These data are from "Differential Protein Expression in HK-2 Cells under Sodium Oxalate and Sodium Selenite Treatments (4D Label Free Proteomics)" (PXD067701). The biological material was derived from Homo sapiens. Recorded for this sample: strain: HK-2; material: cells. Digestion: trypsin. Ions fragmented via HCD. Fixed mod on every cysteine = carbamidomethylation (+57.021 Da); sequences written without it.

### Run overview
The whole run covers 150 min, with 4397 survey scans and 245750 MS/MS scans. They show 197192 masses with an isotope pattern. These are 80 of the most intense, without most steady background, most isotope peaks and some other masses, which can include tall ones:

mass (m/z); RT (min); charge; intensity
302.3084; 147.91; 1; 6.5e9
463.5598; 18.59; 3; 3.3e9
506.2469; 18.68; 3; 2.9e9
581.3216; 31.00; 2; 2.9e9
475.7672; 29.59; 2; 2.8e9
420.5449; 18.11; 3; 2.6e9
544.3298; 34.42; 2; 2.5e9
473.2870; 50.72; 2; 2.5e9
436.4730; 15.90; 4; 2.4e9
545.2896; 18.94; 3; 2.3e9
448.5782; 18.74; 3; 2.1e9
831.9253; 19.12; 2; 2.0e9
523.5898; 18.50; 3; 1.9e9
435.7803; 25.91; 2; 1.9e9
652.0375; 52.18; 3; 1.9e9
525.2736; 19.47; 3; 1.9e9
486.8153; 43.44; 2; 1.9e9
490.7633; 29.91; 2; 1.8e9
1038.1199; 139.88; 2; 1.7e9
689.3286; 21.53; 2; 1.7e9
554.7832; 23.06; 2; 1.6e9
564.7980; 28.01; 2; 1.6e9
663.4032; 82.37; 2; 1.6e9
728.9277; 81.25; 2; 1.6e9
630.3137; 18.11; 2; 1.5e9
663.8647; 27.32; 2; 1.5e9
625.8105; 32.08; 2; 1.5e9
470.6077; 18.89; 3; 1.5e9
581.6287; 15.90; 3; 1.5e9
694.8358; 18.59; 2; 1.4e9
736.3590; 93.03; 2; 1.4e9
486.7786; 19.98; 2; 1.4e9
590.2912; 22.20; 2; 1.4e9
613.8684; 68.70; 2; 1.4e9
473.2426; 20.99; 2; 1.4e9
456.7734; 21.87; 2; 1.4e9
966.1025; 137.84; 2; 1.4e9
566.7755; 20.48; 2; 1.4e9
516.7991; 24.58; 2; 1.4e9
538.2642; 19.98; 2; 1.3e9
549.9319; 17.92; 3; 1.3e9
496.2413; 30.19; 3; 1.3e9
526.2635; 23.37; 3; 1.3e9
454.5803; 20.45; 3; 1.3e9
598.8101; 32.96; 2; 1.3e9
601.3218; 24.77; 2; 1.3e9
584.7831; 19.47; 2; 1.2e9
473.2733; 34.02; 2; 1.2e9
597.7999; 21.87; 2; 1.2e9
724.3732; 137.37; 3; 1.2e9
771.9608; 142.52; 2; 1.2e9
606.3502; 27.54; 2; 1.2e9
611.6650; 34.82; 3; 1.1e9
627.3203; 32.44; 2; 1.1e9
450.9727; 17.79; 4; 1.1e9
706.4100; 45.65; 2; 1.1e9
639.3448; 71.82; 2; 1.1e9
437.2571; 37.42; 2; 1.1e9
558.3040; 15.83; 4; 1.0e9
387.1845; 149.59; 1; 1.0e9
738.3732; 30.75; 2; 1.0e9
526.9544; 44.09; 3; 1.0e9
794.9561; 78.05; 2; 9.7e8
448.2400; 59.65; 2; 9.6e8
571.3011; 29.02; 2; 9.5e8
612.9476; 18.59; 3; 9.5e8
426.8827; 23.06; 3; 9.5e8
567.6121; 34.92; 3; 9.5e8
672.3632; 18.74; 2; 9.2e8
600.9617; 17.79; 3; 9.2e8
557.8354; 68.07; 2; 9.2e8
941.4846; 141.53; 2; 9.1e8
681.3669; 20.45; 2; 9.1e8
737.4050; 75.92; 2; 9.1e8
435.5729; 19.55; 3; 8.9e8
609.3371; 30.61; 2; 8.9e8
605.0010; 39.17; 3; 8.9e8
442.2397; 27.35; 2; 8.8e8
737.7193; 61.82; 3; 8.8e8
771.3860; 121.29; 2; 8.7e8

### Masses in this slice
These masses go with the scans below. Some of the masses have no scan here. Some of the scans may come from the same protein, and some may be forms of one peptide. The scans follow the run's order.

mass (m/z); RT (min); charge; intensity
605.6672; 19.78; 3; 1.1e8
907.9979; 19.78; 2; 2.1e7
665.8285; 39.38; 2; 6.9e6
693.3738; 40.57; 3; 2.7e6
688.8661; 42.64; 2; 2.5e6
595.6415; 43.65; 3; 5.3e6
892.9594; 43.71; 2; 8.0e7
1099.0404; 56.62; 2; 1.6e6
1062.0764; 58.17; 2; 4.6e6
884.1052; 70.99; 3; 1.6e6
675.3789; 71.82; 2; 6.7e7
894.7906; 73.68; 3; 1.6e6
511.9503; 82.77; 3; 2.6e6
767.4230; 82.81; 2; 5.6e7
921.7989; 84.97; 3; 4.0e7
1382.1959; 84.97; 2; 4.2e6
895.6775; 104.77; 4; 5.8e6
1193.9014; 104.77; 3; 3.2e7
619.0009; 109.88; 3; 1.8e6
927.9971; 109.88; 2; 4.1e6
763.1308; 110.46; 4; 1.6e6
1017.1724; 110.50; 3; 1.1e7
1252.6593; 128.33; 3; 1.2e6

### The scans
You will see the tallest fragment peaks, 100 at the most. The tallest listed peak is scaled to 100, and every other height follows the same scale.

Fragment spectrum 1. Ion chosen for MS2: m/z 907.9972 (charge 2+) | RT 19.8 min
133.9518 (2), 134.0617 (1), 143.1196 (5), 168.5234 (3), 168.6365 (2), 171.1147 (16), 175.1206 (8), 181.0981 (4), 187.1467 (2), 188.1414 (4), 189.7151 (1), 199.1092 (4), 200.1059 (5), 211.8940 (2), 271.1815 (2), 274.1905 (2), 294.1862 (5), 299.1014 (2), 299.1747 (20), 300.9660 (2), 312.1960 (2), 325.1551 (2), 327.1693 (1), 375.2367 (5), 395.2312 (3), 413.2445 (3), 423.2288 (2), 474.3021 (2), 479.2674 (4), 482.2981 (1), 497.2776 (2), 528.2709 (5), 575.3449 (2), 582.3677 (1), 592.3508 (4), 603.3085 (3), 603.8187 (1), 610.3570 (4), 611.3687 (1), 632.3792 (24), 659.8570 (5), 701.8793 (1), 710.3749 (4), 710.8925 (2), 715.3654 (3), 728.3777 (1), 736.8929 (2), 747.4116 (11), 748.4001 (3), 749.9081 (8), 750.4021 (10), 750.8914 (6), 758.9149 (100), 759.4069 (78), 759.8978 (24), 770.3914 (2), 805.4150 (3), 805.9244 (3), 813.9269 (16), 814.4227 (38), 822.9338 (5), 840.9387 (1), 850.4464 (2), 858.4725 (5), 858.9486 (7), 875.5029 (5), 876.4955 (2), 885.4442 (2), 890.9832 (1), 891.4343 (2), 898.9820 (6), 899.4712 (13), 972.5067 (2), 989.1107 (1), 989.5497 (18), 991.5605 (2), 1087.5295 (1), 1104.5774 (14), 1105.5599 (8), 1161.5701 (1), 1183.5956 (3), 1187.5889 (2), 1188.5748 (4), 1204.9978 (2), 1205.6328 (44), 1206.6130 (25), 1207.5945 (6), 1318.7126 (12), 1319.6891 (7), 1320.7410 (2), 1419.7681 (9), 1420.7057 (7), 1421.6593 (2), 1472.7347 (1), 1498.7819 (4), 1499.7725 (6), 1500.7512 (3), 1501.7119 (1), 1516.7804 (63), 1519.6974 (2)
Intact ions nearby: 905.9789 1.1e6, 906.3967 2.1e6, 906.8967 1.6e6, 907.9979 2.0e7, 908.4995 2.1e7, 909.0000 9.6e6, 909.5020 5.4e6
Top candidate: VAQPTITDNKDGTVTVR [99%]
From: Filamin-A (FLNA, P21333)
Fragment annotation: y1 at 175.1206; y2 at 274.1905; y3 at 375.2367; y4 at 474.3021; y5 at 575.3449; y6 at 632.3792; y7 at 747.4116; y8 at 875.5029; y9 at 989.5497; y10 at 1104.5774; y11 at 1205.6328; y11^2+ at 603.3085; y12 at 1318.7126; y12^2+ at 659.8570; y13 at 1419.7681; y13^2+ at 710.3749; y14 at 1516.7804; y14^2+ at 758.9149; y15^2+ at 822.9338; b2 at 171.1147; b3 at 299.1747; b5 at 497.2776; b6 at 610.3570; b11 at 1183.5956; y8-17 at 858.4725; y9-17 at 972.5067; y10-17 at 1087.5295; y11-18 at 1187.5889; y11-17 at 1188.5748; y13-17^2+ at 701.8793; y14-18 at 1498.7819; y14-17 at 1499.7725; y14-18^2+ at 749.9081; y14-17^2+ at 750.4021; y15-18^2+ at 813.9269; y15-17^2+ at 814.4227; b5-18 at 479.2674; b6-18 at 592.3508; a2 at 143.1196; a3 at 271.1815; a6 at 582.3677; parent-18^2+ at 898.9820; parent-17^2+ at 899.4712; int PT-18 at 181.0981; int PT at 199.1092; int AQ at 200.1059; int PTI-18 at 294.1862; int PTI at 312.1960; int QPT at 327.1693; int PTIT at 413.2445; int PTITD at 528.2709

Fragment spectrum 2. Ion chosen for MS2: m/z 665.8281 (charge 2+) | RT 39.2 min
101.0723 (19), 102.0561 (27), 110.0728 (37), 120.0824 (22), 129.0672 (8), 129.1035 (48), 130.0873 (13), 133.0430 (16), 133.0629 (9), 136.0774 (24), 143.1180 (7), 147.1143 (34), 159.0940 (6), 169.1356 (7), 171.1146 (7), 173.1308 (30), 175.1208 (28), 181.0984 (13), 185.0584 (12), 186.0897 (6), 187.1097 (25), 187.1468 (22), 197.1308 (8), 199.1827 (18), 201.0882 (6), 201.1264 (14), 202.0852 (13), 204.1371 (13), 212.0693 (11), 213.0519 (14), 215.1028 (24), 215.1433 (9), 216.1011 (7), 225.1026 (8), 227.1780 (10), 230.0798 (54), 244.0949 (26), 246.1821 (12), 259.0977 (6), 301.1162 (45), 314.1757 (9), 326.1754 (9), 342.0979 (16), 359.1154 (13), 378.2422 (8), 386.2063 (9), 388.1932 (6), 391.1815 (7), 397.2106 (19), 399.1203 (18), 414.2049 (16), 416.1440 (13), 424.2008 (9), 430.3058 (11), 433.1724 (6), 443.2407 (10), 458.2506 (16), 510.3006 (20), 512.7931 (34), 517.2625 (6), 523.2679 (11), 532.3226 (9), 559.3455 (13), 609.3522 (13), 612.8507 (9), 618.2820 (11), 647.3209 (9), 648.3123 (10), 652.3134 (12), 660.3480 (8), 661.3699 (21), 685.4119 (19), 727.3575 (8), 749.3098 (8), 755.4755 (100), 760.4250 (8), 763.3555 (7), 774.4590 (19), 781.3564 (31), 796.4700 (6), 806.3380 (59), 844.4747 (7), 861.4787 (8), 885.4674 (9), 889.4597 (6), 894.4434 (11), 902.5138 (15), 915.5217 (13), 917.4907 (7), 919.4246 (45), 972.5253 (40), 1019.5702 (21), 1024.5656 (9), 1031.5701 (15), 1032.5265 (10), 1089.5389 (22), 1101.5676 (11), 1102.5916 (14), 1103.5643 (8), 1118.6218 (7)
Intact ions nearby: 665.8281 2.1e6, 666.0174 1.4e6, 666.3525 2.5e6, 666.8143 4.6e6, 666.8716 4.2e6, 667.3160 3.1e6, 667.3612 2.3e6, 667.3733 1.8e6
Top candidate: DNEGCPVEALVK [99%]
From: Filamin-A (FLNA, P21333)
Fragment annotation: y1 at 147.1143; y2 at 246.1821; y4 at 430.3058; y5 at 559.3455; y7 at 755.4755; y7^2+ at 378.2422; y8^2+ at 458.2506; y9 at 972.5253; y10 at 1101.5676; b2 at 230.0798; b3 at 359.1154; b4 at 416.1440; y1-18 at 129.1035; y1-17 at 130.0873; b2-18 at 212.0693; b2-17 at 213.0519; b3-17 at 342.0979; b4-17 at 399.1203; a2 at 202.0852; int NEG at 301.1162; int EAL at 314.1757; int PVE at 326.1754; int PVEA at 397.2106; imm E at 102.0561; imm C(cam) at 133.0430

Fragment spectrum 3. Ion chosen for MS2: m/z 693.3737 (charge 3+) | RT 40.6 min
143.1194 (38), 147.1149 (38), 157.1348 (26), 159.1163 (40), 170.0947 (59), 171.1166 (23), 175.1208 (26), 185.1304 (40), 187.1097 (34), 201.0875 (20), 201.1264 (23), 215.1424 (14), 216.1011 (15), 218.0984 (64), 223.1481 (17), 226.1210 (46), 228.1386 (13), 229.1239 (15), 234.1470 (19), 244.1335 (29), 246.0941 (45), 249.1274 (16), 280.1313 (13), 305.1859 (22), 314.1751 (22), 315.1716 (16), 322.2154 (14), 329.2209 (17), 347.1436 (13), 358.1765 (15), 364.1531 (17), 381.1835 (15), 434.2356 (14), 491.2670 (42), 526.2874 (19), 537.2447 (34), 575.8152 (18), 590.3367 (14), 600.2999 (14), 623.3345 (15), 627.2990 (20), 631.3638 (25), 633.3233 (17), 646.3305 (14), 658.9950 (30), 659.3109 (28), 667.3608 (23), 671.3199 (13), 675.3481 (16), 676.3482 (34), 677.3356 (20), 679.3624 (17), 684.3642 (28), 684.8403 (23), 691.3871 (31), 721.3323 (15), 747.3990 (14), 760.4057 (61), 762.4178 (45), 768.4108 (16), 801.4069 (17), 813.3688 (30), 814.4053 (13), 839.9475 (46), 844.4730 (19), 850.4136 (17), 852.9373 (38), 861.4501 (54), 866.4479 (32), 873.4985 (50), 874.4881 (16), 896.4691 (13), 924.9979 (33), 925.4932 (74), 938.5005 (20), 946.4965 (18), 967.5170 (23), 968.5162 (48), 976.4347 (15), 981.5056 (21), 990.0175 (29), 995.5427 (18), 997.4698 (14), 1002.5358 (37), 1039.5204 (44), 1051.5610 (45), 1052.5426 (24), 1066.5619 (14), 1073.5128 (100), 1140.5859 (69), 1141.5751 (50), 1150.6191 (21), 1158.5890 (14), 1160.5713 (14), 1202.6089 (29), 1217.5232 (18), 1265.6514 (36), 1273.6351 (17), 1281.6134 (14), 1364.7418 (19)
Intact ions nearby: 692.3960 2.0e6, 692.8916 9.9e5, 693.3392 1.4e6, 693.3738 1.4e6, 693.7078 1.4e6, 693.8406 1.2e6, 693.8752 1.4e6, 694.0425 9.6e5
Top candidate: VSGLGEK(carb)VDVGKDQEFTVK [90%]
From: Filamin-A (FLNA, P21333)
Fragment annotation: y1 at 147.1149; y5 at 623.3345; y9 at 1051.5610; y9^2+ at 526.2874; y10 at 1150.6191; y10^2+ at 575.8152; y11 at 1265.6514; y11^2+ at 633.3233; y12 at 1364.7418; y13^2+ at 768.4108; y15^2+ at 861.4501; y17^2+ at 946.4965; y18^2+ at 990.0175; b2 at 187.1097; b3 at 244.1335; b16^2+ at 866.4479; y3-18 at 329.2209; y15-17^2+ at 852.9373; y18-17^2+ at 981.5056; b3-18 at 226.1210; b11-18 at 1066.5619; a2 at 159.1163

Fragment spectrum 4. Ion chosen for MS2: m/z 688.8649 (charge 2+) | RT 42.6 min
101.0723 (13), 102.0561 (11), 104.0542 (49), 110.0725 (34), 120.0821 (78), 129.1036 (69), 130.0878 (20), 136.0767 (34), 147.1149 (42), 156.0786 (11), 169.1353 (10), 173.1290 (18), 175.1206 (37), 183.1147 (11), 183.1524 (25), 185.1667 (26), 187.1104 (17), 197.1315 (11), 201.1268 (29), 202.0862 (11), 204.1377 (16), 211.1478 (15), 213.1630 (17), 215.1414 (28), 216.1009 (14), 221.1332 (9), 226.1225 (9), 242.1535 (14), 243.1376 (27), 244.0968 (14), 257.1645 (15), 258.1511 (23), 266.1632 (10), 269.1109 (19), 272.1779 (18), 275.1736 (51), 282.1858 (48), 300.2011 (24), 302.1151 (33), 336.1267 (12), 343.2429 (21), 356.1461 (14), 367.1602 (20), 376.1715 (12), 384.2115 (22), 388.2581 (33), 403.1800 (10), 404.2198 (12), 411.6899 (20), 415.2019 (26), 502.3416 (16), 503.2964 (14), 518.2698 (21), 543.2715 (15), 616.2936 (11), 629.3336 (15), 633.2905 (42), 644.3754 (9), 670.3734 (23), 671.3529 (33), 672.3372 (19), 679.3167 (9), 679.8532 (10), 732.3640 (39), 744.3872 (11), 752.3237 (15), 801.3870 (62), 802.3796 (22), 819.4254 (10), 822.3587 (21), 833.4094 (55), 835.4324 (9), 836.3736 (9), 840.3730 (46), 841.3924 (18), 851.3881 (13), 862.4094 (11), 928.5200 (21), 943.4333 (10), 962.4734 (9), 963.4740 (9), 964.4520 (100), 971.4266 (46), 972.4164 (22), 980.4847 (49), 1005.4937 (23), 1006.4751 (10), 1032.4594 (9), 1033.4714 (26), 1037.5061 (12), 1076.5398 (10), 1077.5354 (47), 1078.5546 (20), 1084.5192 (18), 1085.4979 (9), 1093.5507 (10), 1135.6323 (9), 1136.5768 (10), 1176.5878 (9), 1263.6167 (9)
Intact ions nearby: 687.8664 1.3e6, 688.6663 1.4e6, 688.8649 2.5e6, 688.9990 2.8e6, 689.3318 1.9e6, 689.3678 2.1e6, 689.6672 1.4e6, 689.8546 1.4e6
Top candidate: ISVLYGDEEVPR [99%]
From: Filamin-A (FLNA, P21333)
Fragment annotation: y1 at 175.1206; y2 at 272.1779; y5 at 629.3336; y7 at 801.3870; y8 at 964.4520; y9 at 1077.5354; y10 at 1176.5878; y11 at 1263.6167; b2 at 201.1268; b3 at 300.2011; b9 at 1006.4751; b2-18 at 183.1147; b3-18 at 282.1858; a2 at 173.1290; parent-18^2+ at 679.8532; imm E at 102.0561; imm Y at 136.0767

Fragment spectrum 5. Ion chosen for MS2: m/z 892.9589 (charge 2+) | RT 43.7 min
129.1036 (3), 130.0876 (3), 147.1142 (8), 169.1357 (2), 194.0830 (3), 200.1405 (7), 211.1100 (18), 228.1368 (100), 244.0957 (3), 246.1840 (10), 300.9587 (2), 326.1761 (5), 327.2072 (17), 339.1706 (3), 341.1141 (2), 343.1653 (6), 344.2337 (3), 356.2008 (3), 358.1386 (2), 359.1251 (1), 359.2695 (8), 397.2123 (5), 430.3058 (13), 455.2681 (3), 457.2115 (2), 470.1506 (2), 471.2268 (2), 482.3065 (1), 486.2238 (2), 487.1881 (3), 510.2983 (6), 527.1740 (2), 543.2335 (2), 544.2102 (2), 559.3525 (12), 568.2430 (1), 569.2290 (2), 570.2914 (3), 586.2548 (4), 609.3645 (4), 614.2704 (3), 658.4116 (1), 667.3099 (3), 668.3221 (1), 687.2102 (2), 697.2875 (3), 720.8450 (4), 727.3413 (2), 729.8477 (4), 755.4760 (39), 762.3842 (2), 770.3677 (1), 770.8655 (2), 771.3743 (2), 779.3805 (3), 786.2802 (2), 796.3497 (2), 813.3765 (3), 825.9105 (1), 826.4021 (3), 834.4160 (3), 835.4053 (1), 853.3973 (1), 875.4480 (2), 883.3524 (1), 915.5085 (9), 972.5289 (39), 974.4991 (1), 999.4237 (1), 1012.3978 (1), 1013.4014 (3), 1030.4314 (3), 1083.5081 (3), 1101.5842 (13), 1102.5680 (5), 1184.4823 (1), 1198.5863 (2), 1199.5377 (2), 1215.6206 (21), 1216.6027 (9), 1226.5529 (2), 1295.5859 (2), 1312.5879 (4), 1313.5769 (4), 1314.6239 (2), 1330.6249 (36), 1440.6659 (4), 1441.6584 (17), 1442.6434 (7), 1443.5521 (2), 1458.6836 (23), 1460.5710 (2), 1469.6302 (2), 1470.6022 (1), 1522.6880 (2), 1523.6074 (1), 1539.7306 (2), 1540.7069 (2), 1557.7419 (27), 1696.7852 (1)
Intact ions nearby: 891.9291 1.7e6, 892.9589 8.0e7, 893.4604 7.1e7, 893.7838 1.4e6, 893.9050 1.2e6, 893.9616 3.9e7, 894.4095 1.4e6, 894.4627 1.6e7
Against scan 2, the neutral mass is about 454.26 Da heavier. Recurring here: scan 2's y1, y2, y4, y5, y7, y9 and y10. Moved by the same mass: scan 2's b3 to 813.3765 (b7 here).
Top candidate: VQVQDNEGCPVEALVK [99%]
From: Filamin-A (FLNA, P21333)
Fragment annotation: y1 at 147.1142; y2 at 246.1840; y3 at 359.2695; y4 at 430.3058; y5 at 559.3525; y6 at 658.4116; y7 at 755.4760; y8 at 915.5085; y9 at 972.5289; y10 at 1101.5842; y11 at 1215.6206; y12 at 1330.6249; y13 at 1458.6836; y13^2+ at 729.8477; y14 at 1557.7419; y14^2+ at 779.3805; b2 at 228.1368; b3 at 327.2072; b4 at 455.2681; b5 at 570.2914; b7 at 813.3765; b9 at 1030.4314; b11 at 1226.5529; b14 at 1539.7306; y1-18 at 129.1036; y1-17 at 130.0876; y11-17 at 1198.5863; y13-18 at 1440.6659; y13-17 at 1441.6584; y13-18^2+ at 720.8450; y14-17 at 1540.7069; y14-18^2+ at 770.3677; y14-17^2+ at 770.8655; y15-18^2+ at 834.4160; b2-17 at 211.1100; b6-17 at 667.3099; b7-17 at 796.3497; b9-17 at 1013.4014; b14-17 at 1522.6880; a2 at 200.1405; int QD at 244.0957; int PVE at 326.1761; int DNE-18 at 341.1141; int VQD at 343.1653; int QDN at 358.1386; int DNE at 359.1251; int PVEA at 397.2123; int VQDN at 457.2115; int QVQD at 471.2268; int PVEAL at 510.2983; int PVEALV at 609.3645

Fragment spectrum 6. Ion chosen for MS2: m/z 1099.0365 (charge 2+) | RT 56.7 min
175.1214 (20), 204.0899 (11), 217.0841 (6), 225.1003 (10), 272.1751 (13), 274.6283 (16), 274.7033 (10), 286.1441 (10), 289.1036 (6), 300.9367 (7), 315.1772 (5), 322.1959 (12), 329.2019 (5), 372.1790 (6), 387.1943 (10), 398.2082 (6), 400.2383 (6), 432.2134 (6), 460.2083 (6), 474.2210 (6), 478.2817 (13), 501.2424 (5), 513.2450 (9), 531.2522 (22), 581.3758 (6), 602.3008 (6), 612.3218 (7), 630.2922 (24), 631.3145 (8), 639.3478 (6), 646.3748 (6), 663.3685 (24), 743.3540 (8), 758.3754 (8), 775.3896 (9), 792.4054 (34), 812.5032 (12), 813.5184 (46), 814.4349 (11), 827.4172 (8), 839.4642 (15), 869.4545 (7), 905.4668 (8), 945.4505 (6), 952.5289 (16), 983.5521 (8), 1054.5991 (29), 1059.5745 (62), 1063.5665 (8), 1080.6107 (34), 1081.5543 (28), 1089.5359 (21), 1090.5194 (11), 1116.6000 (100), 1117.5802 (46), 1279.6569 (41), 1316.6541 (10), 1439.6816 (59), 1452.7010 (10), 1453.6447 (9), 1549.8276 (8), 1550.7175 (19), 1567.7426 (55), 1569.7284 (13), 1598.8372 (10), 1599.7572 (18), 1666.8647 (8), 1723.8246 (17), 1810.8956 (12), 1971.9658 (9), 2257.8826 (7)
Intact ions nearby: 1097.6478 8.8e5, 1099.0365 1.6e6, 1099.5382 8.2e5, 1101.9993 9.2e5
Top candidate: AVDTSGVQCYGPGIEGQGVFR [99%]
From: Filamin-A (FLNA, P21333)
Fragment annotation: y1 at 175.1214; y2 at 322.1959; y4 at 478.2817; y6 at 663.3685; y7 at 792.4054; y8 at 905.4668; y10 at 1059.5745; y11 at 1116.6000; y12 at 1279.6569; y13 at 1439.6816; y14 at 1567.7426; y16 at 1723.8246; y17 at 1810.8956; b3 at 286.1441; b4 at 387.1943; b5 at 474.2210; b6 at 531.2522; b8 at 758.3754; y7-17 at 775.3896; y12-18^2+ at 631.3145; y14-17 at 1550.7175; b6-18 at 513.2450; parent-17^2+ at 1090.5194; int DT at 217.0841

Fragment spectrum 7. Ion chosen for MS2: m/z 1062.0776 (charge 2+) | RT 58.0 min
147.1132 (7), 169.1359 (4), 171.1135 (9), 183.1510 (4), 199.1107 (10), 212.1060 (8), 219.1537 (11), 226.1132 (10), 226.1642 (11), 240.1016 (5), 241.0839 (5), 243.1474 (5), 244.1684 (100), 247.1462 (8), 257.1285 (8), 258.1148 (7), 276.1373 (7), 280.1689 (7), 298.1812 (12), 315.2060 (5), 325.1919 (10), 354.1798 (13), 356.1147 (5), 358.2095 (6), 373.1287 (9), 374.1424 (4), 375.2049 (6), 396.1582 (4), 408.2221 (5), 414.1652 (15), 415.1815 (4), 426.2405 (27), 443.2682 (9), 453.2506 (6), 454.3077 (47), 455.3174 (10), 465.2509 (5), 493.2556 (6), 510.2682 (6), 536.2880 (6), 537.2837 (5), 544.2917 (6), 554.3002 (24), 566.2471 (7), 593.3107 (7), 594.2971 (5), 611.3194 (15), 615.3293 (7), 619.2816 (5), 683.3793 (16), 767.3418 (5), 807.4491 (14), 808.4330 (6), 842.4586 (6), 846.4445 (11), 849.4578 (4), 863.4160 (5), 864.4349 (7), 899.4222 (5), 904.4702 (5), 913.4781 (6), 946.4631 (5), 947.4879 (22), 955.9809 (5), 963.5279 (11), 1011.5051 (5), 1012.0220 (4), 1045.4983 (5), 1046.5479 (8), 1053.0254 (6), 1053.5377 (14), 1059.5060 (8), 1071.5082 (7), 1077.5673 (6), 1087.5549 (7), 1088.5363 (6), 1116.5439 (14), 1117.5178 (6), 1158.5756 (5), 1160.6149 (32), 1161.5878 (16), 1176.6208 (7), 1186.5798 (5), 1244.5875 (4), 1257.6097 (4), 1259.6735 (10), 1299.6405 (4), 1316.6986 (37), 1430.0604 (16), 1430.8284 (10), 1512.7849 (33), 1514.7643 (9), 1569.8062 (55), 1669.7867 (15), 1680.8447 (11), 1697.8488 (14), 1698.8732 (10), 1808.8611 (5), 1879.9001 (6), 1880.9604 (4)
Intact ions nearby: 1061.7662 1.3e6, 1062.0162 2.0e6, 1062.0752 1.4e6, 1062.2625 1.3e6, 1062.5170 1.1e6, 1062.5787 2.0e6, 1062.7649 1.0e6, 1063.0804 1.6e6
Top candidate: TPVQQGPVGVNVTYGGDPIPK [99%]
From: Filamin-A (FLNA, P21333)
Fragment annotation: y1 at 147.1132; y2 at 244.1684; y4 at 454.3077; y7 at 683.3793; y8 at 846.4445; y9 at 947.4879; y10 at 1046.5479; y11 at 1160.6149; y12 at 1259.6735; y13 at 1316.6986; y15 at 1512.7849; y16 at 1569.8062; y17^2+ at 849.4578; y18^2+ at 913.4781; b2 at 199.1107; b3 at 298.1812; b4 at 426.2405; b5 at 554.3002; b6 at 611.3194; b8 at 807.4491; b10 at 963.5279; b11 at 1077.5673; b12 at 1176.6208; b17 at 1669.7867; y13-17 at 1299.6405; y17-17 at 1680.8447; y18-18^2+ at 904.4702; b3-18 at 280.1689; b4-18 at 408.2221; b5-18 at 536.2880; b6-18 at 593.3107; b6-17 at 594.2971; a2 at 171.1135; parent-17^2+ at 1053.5377; int QQ at 257.1285; int PVQ at 325.1919; int PVQQ at 453.2506; int PVQQG at 510.2682

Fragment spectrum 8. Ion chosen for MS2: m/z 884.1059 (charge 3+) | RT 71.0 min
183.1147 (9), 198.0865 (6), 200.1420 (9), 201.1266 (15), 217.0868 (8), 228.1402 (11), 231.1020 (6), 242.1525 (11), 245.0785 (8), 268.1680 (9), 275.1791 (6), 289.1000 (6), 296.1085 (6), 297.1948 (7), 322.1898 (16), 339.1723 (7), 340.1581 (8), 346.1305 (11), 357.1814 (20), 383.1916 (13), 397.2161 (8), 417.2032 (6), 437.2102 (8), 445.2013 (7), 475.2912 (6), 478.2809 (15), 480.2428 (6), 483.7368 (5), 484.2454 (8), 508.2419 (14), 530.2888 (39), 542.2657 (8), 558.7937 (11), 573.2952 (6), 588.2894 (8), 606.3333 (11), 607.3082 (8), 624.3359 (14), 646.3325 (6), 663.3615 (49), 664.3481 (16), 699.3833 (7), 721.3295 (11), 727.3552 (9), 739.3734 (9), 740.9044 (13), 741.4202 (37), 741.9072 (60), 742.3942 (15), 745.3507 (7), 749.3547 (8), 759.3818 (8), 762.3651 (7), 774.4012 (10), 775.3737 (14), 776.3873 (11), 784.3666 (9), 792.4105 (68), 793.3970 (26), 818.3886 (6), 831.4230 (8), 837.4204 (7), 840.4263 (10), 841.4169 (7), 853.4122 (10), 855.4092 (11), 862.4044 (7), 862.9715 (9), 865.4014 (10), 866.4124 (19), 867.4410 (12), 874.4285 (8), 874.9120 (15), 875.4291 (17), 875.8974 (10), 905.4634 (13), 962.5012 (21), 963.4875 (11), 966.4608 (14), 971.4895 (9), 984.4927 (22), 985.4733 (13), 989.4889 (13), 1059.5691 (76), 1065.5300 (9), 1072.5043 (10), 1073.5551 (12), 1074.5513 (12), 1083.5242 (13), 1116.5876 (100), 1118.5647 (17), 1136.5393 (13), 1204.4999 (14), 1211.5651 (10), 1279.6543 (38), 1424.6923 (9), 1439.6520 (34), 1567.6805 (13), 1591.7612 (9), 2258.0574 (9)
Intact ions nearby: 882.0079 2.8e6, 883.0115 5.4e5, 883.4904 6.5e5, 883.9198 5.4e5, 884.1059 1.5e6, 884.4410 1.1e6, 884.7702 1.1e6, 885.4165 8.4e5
Relative to scan 6, this peptide measures about 453.24 Da heavier. The peaks in common include scan 6's y2, y4, y6, y7, y10, y11, y12 and y13. Shifted by that mass: that scan's b3 to 739.3734 (b7 here), b4 to 840.4263 (b8 here).
Top candidate: QVEPAVDTSGVQCYGPGIEGQGVFR [99%]
From: Filamin-A (FLNA, P21333)
Fragment annotation: y2 at 322.1898; y4 at 478.2809; y5 at 606.3333; y6 at 663.3615; y7 at 792.4105; y9 at 962.5012; y10 at 1059.5691; y10^2+ at 530.2888; y11 at 1116.5876; y11^2+ at 558.7937; y12 at 1279.6543; y13 at 1439.6520; y14^2+ at 784.3666; y16^2+ at 862.4044; b2 at 228.1402; b3 at 357.1814; b6 at 624.3359; b7 at 739.3734; b8 at 840.4263; b11 at 1083.5242; y6-17 at 646.3325; y7-18 at 774.4012; y7-17 at 775.3737; y16-18^2+ at 853.4122; b3-18 at 339.1723; b3-17 at 340.1581; b4-17 at 437.2102; b5-17 at 508.2419; b6-17 at 607.3082; b10-18 at 966.4608; b11-18 at 1065.5300; a2 at 200.1420; int PAV at 268.1680; int QC at 289.1000; int PAVDT at 484.2454

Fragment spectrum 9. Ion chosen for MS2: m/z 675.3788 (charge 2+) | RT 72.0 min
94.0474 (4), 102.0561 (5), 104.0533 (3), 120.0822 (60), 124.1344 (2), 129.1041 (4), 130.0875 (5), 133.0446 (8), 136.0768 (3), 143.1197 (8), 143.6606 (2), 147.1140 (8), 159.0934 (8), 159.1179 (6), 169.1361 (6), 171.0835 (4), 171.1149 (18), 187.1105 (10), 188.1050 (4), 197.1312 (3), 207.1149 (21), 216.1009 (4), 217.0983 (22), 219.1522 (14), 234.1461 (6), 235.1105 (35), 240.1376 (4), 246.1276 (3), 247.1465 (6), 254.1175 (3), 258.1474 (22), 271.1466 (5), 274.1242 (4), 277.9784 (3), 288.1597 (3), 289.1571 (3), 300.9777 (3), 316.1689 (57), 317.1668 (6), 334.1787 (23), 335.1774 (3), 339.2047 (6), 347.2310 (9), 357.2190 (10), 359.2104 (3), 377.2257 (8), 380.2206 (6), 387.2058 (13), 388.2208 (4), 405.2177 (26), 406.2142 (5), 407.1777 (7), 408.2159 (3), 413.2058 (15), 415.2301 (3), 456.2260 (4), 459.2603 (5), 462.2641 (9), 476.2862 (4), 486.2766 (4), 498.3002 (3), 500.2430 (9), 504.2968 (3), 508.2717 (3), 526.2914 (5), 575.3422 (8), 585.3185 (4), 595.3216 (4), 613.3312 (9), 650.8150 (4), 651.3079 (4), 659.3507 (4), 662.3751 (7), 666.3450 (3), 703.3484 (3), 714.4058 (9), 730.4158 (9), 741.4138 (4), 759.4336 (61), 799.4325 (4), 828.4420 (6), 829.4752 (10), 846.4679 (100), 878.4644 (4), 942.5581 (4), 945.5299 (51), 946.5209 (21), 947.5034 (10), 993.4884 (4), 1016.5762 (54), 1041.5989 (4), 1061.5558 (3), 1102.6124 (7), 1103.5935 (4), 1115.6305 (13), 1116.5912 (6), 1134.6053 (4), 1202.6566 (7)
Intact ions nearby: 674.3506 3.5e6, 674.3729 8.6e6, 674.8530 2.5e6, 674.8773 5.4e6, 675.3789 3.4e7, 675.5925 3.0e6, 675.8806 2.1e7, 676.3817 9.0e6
Top candidate: FSVAVSPSLDLSK [99%]
From: Filamin-A (FLNA, P21333)
Fragment annotation: y1 at 147.1140; y2 at 234.1461; y3 at 347.2310; y4 at 462.2641; y5 at 575.3422; y6 at 662.3751; y7 at 759.4336; y7^2+ at 380.2206; y8 at 846.4679; y9 at 945.5299; y10 at 1016.5762; y11 at 1115.6305; y12 at 1202.6566; b2 at 235.1105; b3 at 334.1787; b4 at 405.2177; b11 at 1116.5912; y1-18 at 129.1041; y1-17 at 130.0875; y7-18 at 741.4138; y8-18 at 828.4420; y8-17^2+ at 415.2301; b2-18 at 217.0983; b3-18 at 316.1689; b4-18 at 387.2058; b5-18 at 486.2766; a2 at 207.1149; int VA-28 at 143.1197; int VA at 171.1149; int SV at 187.1105; int SVA-18 at 240.1376; int SVA at 258.1474; int SVAV at 357.2190; int PSLD at 413.2058; int PSLDL at 526.2914; imm F at 120.0822

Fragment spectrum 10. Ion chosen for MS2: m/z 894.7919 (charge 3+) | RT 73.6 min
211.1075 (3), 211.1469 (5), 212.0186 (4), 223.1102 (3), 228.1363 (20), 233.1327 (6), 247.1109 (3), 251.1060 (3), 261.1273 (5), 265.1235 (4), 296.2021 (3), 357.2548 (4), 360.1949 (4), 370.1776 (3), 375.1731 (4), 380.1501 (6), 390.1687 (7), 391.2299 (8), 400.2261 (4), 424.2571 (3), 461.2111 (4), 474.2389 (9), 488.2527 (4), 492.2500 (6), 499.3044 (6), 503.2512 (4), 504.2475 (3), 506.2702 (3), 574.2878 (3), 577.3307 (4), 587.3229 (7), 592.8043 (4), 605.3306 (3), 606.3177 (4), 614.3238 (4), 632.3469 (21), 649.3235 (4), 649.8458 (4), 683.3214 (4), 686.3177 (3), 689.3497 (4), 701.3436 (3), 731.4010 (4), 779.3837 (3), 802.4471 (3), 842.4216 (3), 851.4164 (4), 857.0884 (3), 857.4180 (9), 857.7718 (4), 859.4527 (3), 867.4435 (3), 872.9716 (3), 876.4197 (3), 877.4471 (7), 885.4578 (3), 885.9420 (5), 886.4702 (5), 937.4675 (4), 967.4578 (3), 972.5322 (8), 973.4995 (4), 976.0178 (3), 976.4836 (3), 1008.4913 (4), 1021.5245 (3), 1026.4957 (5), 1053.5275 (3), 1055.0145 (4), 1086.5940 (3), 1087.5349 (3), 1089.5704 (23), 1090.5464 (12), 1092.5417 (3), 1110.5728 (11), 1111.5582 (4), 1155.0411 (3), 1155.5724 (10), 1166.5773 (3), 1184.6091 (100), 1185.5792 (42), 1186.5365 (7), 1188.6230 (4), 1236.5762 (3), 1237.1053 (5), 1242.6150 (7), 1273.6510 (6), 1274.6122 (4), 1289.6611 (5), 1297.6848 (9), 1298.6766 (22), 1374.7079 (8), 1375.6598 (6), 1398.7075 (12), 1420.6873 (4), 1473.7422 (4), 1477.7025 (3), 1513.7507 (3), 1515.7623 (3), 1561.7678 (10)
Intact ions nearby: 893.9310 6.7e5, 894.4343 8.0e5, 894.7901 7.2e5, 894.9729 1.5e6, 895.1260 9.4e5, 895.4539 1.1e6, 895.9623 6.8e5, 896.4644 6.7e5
Top candidate: IPYEAGTYSLNVTYGGHQVPGSPFK [99%]
From: Filamin-A (FLNA, P21333)
Fragment annotation: y3 at 391.2299; y6 at 632.3469; y7 at 731.4010; y8 at 859.4527; y10 at 1053.5275; y11 at 1110.5728; y12 at 1273.6510; y14 at 1473.7422; y19^2+ at 1026.4957; y20^2+ at 1055.0145; y21^2+ at 1090.5464; y22^2+ at 1155.0411; y23^2+ at 1236.5762; b2 at 211.1469; b4 at 503.2512; b5 at 574.2878; y6-18 at 614.3238; y11-18 at 1092.5417; y16-17^2+ at 842.4216; y17-18^2+ at 885.4578; y17-17^2+ at 885.9420; b18-18^2+ at 967.4578; b23-17^2+ at 1186.5365

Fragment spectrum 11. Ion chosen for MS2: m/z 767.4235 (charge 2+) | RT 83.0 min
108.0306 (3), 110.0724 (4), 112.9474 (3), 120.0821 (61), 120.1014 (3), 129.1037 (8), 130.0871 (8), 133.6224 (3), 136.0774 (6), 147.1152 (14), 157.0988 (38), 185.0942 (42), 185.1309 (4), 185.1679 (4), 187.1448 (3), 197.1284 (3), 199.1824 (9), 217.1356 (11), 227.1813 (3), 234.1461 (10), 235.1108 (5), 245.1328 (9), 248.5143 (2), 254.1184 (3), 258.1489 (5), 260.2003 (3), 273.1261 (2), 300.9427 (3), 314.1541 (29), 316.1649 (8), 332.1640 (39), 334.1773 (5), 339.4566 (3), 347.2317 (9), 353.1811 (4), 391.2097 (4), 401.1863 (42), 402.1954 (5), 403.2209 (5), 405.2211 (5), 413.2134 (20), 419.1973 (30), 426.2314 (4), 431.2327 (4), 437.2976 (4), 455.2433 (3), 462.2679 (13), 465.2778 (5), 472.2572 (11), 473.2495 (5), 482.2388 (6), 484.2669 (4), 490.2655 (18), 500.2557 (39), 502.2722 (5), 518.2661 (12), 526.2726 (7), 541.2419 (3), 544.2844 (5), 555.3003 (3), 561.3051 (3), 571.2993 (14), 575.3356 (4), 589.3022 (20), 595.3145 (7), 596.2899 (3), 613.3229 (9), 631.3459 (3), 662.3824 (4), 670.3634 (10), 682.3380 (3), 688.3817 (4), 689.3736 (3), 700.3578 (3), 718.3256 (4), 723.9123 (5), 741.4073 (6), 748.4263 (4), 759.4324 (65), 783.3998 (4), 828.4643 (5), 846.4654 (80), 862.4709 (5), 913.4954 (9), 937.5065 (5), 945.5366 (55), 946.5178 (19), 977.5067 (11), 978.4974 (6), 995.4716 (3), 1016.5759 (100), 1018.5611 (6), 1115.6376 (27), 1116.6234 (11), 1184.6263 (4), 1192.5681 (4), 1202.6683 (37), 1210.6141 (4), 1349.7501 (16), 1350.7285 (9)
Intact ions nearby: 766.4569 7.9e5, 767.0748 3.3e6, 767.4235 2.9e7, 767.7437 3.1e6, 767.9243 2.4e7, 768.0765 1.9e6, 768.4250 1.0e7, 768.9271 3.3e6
Compared with scan 9, this peptide measures about 184.09 Da heavier. Shared peaks include scan 9's y5, y6, y7, y8, y9, y10, y11 and y12. Moved by the same mass: that scan's b2 to 419.1973 (b4 here), b3 to 518.2661 (b5 here), b4 to 589.3022 (b6 here).
Top candidate: SPFSVAVSPSLDLSK [99%]
From: Filamin-A (FLNA, P21333)
Fragment annotation: y1 at 147.1152; y2 at 234.1461; y3 at 347.2317; y4 at 462.2679; y5 at 575.3356; y6 at 662.3824; y7 at 759.4324; y8 at 846.4654; y9 at 945.5366; y10 at 1016.5759; y11 at 1115.6376; y12 at 1202.6683; y13 at 1349.7501; y14^2+ at 723.9123; b2 at 185.0942; b3 at 332.1640; b4 at 419.1973; b5 at 518.2661; b6 at 589.3022; b7 at 688.3817; y1-18 at 129.1037; y1-17 at 130.0871; y7-18 at 741.4073; y8-18 at 828.4643; b3-18 at 314.1541; b4-18 at 401.1863; b5-18 at 500.2557; b6-18 at 571.2993; b7-18 at 670.3634; a2 at 157.0988; a6 at 561.3051; int PF-28 at 217.1356; int FS at 235.1108; int PF at 245.1328; int SVA at 258.1489; int FSV at 334.1773; int PFSV at 431.2327; int PFSVA at 502.2722; int PSLDLS at 613.3229; imm F at 120.0821

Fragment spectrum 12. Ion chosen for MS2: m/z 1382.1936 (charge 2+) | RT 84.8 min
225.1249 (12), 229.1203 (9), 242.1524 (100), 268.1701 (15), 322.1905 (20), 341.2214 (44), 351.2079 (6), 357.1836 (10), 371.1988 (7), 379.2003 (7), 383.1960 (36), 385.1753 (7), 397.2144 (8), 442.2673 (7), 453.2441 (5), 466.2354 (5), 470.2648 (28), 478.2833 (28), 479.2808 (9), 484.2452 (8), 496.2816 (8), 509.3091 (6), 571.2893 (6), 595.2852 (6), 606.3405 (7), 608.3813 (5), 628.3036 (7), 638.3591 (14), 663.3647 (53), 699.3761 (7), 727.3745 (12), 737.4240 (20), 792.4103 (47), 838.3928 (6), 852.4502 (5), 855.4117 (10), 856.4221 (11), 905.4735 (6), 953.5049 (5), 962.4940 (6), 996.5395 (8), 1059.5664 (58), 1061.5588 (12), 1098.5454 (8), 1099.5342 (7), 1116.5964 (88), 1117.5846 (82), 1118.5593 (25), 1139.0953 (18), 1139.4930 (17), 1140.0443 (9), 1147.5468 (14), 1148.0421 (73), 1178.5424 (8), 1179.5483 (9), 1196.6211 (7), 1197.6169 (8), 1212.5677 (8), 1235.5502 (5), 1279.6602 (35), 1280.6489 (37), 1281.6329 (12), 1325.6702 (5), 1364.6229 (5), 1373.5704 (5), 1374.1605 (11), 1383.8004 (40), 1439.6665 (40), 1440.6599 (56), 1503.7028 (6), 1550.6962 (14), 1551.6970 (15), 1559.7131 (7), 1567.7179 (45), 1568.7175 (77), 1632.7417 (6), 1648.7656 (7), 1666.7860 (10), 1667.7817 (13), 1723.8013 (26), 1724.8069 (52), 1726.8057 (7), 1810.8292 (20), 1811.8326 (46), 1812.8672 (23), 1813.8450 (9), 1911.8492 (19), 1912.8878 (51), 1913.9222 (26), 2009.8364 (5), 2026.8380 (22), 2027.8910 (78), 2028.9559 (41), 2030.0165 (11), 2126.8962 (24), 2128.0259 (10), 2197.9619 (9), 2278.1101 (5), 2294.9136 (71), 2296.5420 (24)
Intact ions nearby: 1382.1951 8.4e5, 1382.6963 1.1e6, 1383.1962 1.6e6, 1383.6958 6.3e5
Relative to scan 8, the neutral mass is about 113.08 Da heavier. Shared peaks include scan 8's y5, y6, y7, y9, y10, y11, y12 and y13. Shifted by that mass: scan 8's b2 to 341.2214 (b3 here), b3 to 470.2648 (b4 here), b6 to 737.4240 (b7 here), b7 to 852.4502 (b8 here), b8 to 953.5049 (b9 here).
Top candidate: LQVEPAVDTSGVQCYGPGIEGQGVFR [99%]
From: Filamin-A (FLNA, P21333)
Fragment annotation: y2 at 322.1905; y4 at 478.2833; y5 at 606.3405; y6 at 663.3647; y7 at 792.4103; y8 at 905.4735; y9 at 962.4940; y10 at 1059.5664; y11 at 1116.5964; y12 at 1279.6602; y13 at 1439.6665; y14 at 1567.7179; y15 at 1666.7860; y16 at 1723.8013; y17 at 1810.8292; y22^2+ at 1147.5468; b2 at 242.1524; b3 at 341.2214; b4 at 470.2648; b6 at 638.3591; b7 at 737.4240; b8 at 852.4502; b9 at 953.5049; b12 at 1196.6211; y11-17 at 1099.5342; y14-17 at 1550.6962; y15-18 at 1648.7656; b2-17 at 225.1249; b4-17 at 453.2441; a4 at 442.2673; int PAV at 268.1701; int PAVD at 383.1960; int VEPA at 397.2144; int PAVDT at 484.2452; b12 isotope at 1197.6169; y13 isotope at 1440.6599; y14-17 isotope at 1551.6970; y14 isotope at 1568.7175; y15 isotope at 1667.7817; y16 isotope at 1724.8069

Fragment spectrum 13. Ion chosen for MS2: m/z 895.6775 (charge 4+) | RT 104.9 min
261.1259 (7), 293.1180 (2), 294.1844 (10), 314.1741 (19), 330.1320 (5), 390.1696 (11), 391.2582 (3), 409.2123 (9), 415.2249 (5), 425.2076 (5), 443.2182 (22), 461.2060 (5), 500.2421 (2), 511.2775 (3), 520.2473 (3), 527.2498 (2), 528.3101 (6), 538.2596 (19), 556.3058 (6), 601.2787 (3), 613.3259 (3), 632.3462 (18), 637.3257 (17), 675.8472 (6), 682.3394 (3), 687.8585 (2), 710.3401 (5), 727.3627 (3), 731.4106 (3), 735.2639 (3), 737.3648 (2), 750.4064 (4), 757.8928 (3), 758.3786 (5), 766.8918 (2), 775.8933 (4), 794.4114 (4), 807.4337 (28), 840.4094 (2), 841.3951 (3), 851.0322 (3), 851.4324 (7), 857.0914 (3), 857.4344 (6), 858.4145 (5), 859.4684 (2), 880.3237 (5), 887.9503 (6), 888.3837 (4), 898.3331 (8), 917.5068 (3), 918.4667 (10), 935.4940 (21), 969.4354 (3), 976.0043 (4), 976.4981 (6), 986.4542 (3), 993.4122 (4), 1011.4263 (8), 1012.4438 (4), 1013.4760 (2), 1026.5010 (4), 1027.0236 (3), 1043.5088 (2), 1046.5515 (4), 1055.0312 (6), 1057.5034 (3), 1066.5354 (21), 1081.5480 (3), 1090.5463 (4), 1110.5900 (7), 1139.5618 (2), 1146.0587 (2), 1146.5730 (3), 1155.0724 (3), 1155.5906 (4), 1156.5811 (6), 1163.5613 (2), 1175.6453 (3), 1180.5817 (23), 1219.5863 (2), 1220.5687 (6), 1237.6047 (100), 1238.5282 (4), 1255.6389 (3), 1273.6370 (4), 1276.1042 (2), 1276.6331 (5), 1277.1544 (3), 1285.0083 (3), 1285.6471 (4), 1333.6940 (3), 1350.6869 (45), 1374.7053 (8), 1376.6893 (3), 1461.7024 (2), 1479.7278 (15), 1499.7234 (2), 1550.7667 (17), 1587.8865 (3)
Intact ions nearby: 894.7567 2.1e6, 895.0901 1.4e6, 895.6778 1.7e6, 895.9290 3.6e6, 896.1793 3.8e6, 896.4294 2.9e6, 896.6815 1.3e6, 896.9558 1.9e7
Relative to scan 10, the neutral mass is about 897.33 Da heavier. The peaks in common include that scan's y6, y7, y8, y11, y12, y19^2+, y20^2+ and y21^2+.
Top candidate: DGSCSVEYIPYEAGTYSLNVTYGGHQVPGSPFK [99%]
From: Filamin-A (FLNA, P21333)
Fragment annotation: y2 at 294.1844; y6 at 632.3462; y7 at 731.4106; y8 at 859.4684; y11 at 1110.5900; y12 at 1273.6370; y12^2+ at 637.3257; y12^3+ at 425.2076; y13 at 1374.7053; y13^2+ at 687.8585; y14^2+ at 737.3648; y15^2+ at 794.4114; y18^2+ at 976.0043; y19^2+ at 1026.5010; y20^2+ at 1055.0312; y21^2+ at 1090.5463; y21^3+ at 727.3627; y22^2+ at 1155.0724; y24^3+ at 857.0914; b7 at 735.2639; b8 at 898.3331; b9 at 1011.4263; y12-18 at 1255.6389; y21-18^2+ at 1081.5480; y22-18^2+ at 1146.0587; y22-17^2+ at 1146.5730; y24-18^2+ at 1276.1042; y24-17^2+ at 1276.6331; b8-18 at 880.3237; b9-18 at 993.4122; int PYE at 390.1696; int PYEA at 461.2060; y18^2+ isotope at 976.4981

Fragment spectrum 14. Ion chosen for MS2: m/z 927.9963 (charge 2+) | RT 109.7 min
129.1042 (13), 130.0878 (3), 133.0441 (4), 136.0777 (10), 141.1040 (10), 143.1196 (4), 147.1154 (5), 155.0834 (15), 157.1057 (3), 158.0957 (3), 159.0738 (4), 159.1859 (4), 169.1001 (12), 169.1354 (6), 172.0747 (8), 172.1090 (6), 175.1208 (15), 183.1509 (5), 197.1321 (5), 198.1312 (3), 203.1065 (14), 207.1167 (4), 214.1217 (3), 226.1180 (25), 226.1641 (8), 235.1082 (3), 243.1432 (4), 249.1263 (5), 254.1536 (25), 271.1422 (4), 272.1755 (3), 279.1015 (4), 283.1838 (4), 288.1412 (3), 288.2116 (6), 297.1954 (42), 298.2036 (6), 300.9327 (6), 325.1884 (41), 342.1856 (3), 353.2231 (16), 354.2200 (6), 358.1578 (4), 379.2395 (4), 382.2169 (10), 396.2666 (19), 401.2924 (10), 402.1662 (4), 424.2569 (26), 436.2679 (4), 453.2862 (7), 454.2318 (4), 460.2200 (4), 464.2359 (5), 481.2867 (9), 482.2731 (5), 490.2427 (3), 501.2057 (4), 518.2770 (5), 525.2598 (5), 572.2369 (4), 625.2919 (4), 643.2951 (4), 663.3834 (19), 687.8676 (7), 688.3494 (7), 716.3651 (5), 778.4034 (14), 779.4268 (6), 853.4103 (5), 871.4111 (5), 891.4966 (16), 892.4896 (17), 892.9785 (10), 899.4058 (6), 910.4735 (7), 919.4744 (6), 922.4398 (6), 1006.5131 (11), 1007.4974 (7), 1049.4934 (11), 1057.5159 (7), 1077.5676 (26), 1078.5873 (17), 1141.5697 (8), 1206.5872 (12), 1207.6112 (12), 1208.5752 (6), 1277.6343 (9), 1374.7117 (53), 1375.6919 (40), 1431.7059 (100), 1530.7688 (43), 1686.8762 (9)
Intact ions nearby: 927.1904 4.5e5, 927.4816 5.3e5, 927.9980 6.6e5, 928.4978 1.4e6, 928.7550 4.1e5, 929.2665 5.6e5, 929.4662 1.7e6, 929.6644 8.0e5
Top candidate: APGVVGPAEADIDFDIIR [99%]
From: Filamin-A (FLNA, P21333)
Fragment annotation: y1 at 175.1208; y3 at 401.2924; y5 at 663.3834; y7 at 891.4966; y8 at 1006.5131; y10 at 1206.5872; y11 at 1277.6343; y12 at 1374.7117; y13 at 1431.7059; y13^2+ at 716.3651; y14 at 1530.7688; y16 at 1686.8762; b2 at 169.1001; b3 at 226.1180; b4 at 325.1884; b5 at 424.2569; b9 at 778.4034; b12 at 1077.5676; a2 at 141.1040; a4 at 297.1954; parent-17^2+ at 919.4744; int PG at 155.0834

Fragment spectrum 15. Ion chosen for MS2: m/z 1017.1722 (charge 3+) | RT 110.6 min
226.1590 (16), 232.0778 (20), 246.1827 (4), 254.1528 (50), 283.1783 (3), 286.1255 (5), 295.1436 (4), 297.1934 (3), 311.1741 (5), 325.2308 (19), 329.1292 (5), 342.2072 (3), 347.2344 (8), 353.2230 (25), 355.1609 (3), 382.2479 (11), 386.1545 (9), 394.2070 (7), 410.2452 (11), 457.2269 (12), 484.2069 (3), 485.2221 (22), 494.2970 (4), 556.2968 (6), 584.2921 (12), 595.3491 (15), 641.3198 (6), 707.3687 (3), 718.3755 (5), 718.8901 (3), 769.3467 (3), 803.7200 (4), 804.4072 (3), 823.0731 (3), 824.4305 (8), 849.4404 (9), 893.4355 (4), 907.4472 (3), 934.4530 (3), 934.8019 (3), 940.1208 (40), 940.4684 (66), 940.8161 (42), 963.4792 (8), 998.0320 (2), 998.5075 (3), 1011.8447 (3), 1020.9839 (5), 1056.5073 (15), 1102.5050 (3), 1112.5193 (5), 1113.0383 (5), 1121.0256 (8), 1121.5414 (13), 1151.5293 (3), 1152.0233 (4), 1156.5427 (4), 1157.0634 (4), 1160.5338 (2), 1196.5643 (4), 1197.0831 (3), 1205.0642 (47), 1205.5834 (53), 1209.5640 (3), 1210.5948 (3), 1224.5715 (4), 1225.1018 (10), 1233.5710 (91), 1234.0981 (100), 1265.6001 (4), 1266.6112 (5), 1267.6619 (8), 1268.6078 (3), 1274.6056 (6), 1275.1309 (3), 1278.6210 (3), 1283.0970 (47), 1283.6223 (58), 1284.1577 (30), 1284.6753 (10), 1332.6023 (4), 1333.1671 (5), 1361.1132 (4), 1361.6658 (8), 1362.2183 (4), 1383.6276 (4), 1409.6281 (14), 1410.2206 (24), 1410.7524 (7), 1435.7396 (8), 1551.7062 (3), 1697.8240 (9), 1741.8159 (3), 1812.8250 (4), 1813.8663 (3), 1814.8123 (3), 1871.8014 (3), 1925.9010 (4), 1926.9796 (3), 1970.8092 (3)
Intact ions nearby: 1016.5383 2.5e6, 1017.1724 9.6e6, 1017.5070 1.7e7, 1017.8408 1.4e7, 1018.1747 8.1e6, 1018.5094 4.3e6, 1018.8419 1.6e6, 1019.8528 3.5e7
Top candidate: CAPGVVGPAEADIDFDIIRNDNDTFTVK [99%]
From: Filamin-A (FLNA, P21333)
Fragment annotation: y2 at 246.1827; y3 at 347.2344; y4 at 494.2970; y5 at 595.3491; y7 at 824.4305; y10 at 1209.5640; y12 at 1435.7396; y12^2+ at 718.3755; y14 at 1697.8240; y14^2+ at 849.4404; y16^2+ at 963.4792; y17^2+ at 1020.9839; y18^2+ at 1056.5073; y19^2+ at 1121.0256; y20^2+ at 1156.5427; y21^2+ at 1205.0642; y22^2+ at 1233.5710; b2 at 232.0778; b3 at 329.1292; b4 at 386.1545; b5 at 485.2221; b6 at 584.2921; b7 at 641.3198; y19-17^2+ at 1112.5193; y21-17^2+ at 1196.5643; y22-18^2+ at 1224.5715; y22-17^2+ at 1225.1018; y23-17^2+ at 1274.6056; int GPAE at 355.1609; int PAEAD at 484.2069

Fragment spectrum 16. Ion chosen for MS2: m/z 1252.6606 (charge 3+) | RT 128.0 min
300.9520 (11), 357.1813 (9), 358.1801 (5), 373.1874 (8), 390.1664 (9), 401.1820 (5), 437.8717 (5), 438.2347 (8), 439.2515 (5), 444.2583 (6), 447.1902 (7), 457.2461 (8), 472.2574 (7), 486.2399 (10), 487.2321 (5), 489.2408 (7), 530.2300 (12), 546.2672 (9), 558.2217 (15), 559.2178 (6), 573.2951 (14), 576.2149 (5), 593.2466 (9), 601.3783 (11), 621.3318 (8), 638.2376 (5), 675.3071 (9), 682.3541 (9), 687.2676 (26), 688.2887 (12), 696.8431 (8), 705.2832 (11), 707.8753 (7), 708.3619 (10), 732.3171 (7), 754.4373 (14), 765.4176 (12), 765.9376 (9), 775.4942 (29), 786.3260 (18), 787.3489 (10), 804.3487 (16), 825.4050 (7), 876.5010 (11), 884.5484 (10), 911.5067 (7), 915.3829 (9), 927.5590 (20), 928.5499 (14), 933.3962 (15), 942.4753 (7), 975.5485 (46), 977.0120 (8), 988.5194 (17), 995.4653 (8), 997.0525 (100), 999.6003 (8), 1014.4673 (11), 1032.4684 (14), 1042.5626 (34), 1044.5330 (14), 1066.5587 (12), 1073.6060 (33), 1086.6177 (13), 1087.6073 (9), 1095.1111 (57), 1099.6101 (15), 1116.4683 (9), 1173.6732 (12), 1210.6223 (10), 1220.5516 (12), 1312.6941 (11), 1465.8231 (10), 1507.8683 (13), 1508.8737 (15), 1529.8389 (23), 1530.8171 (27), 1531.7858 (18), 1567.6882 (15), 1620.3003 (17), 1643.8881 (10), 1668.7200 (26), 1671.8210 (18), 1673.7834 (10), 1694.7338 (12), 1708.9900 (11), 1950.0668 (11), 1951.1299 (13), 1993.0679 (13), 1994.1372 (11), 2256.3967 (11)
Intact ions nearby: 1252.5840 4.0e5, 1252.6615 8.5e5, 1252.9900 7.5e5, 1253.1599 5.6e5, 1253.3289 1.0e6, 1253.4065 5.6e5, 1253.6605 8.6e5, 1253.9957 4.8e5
Top candidate: EEGPYEVEVTYDGVPVPGSPFPLEAVAPTKPSK(carb)VK [25%]; EEGPYEVEVTYDGVPVPGSPFPLEAVAPTKPSKVK(carb) [10%]
Same sequence; the site is what is uncertain.
From: Filamin-A (FLNA, P21333), if the peptide is right
Fragment annotation under the best match: y5 at 601.3783; y8 at 927.5590; y14 at 1507.8683; y14^2+ at 754.4373; y16^2+ at 876.5010; y19^2+ at 997.0525; y21^2+ at 1095.1111; b6 at 705.2832; b7 at 804.3487; b8 at 933.3962; b9 at 1032.4684; b14 at 1567.6882; y17-17^2+ at 911.5067; y21-17^2+ at 1086.6177; b5-18 at 558.2217; b6-18 at 687.2676; b7-18 at 786.3260; b8-18 at 915.3829; int PYE at 390.1664; int PVPGS at 438.2347; int EGPY at 447.1902; y14 isotope at 1508.8737

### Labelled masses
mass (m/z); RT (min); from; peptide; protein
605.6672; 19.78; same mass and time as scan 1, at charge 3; VAQPTITDNKDGTVTVR; FLNA
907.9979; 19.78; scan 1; VAQPTITDNKDGTVTVR; FLNA
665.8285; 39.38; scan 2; DNEGCPVEALVK; FLNA
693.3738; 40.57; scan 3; VSGLGEK(carb)VDVGKDQEFTVK; FLNA
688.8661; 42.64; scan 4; ISVLYGDEEVPR; FLNA
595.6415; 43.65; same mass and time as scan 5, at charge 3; VQVQDNEGCPVEALVK; FLNA
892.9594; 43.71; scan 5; VQVQDNEGCPVEALVK; FLNA
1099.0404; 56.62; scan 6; AVDTSGVQCYGPGIEGQGVFR; FLNA
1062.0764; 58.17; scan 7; TPVQQGPVGVNVTYGGDPIPK; FLNA
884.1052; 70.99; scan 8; QVEPAVDTSGVQCYGPGIEGQGVFR; FLNA
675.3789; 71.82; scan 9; FSVAVSPSLDLSK; FLNA
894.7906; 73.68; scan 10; IPYEAGTYSLNVTYGGHQVPGSPFK; FLNA
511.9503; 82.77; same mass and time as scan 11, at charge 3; SPFSVAVSPSLDLSK; FLNA
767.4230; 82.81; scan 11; SPFSVAVSPSLDLSK; FLNA
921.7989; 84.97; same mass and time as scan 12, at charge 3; LQVEPAVDTSGVQCYGPGIEGQGVFR; FLNA
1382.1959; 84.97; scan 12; LQVEPAVDTSGVQCYGPGIEGQGVFR; FLNA
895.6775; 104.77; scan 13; DGSCSVEYIPYEAGTYSLNVTYGGHQVPGSPFK; FLNA
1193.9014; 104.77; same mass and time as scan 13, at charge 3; DGSCSVEYIPYEAGTYSLNVTYGGHQVPGSPFK; FLNA
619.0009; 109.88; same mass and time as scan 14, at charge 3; APGVVGPAEADIDFDIIR; FLNA
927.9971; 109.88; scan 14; APGVVGPAEADIDFDIIR; FLNA
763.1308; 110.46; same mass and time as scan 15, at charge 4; CAPGVVGPAEADIDFDIIRNDNDTFTVK; FLNA
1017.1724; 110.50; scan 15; CAPGVVGPAEADIDFDIIRNDNDTFTVK; FLNA
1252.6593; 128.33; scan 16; EEGPYEVEVTYDGVPVPGSPFPLEAVAPTKPSK(carb)VK (only a guess); FLNA, if the peptide is right

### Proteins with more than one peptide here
- Scans 1, 2, 3, 4, 5, 6, 7, 8, 9, 10, 11, 12, 13, 14 and 15: 15 peptides of Filamin-A (FLNA, P21333). These scans cover residues 709-724, 810-837, 938-973, 976-994, 1247-1272, 1407-1439, 1521-1532 and 1815-1831 of its 2647 residues. Scan 16 may belong here too.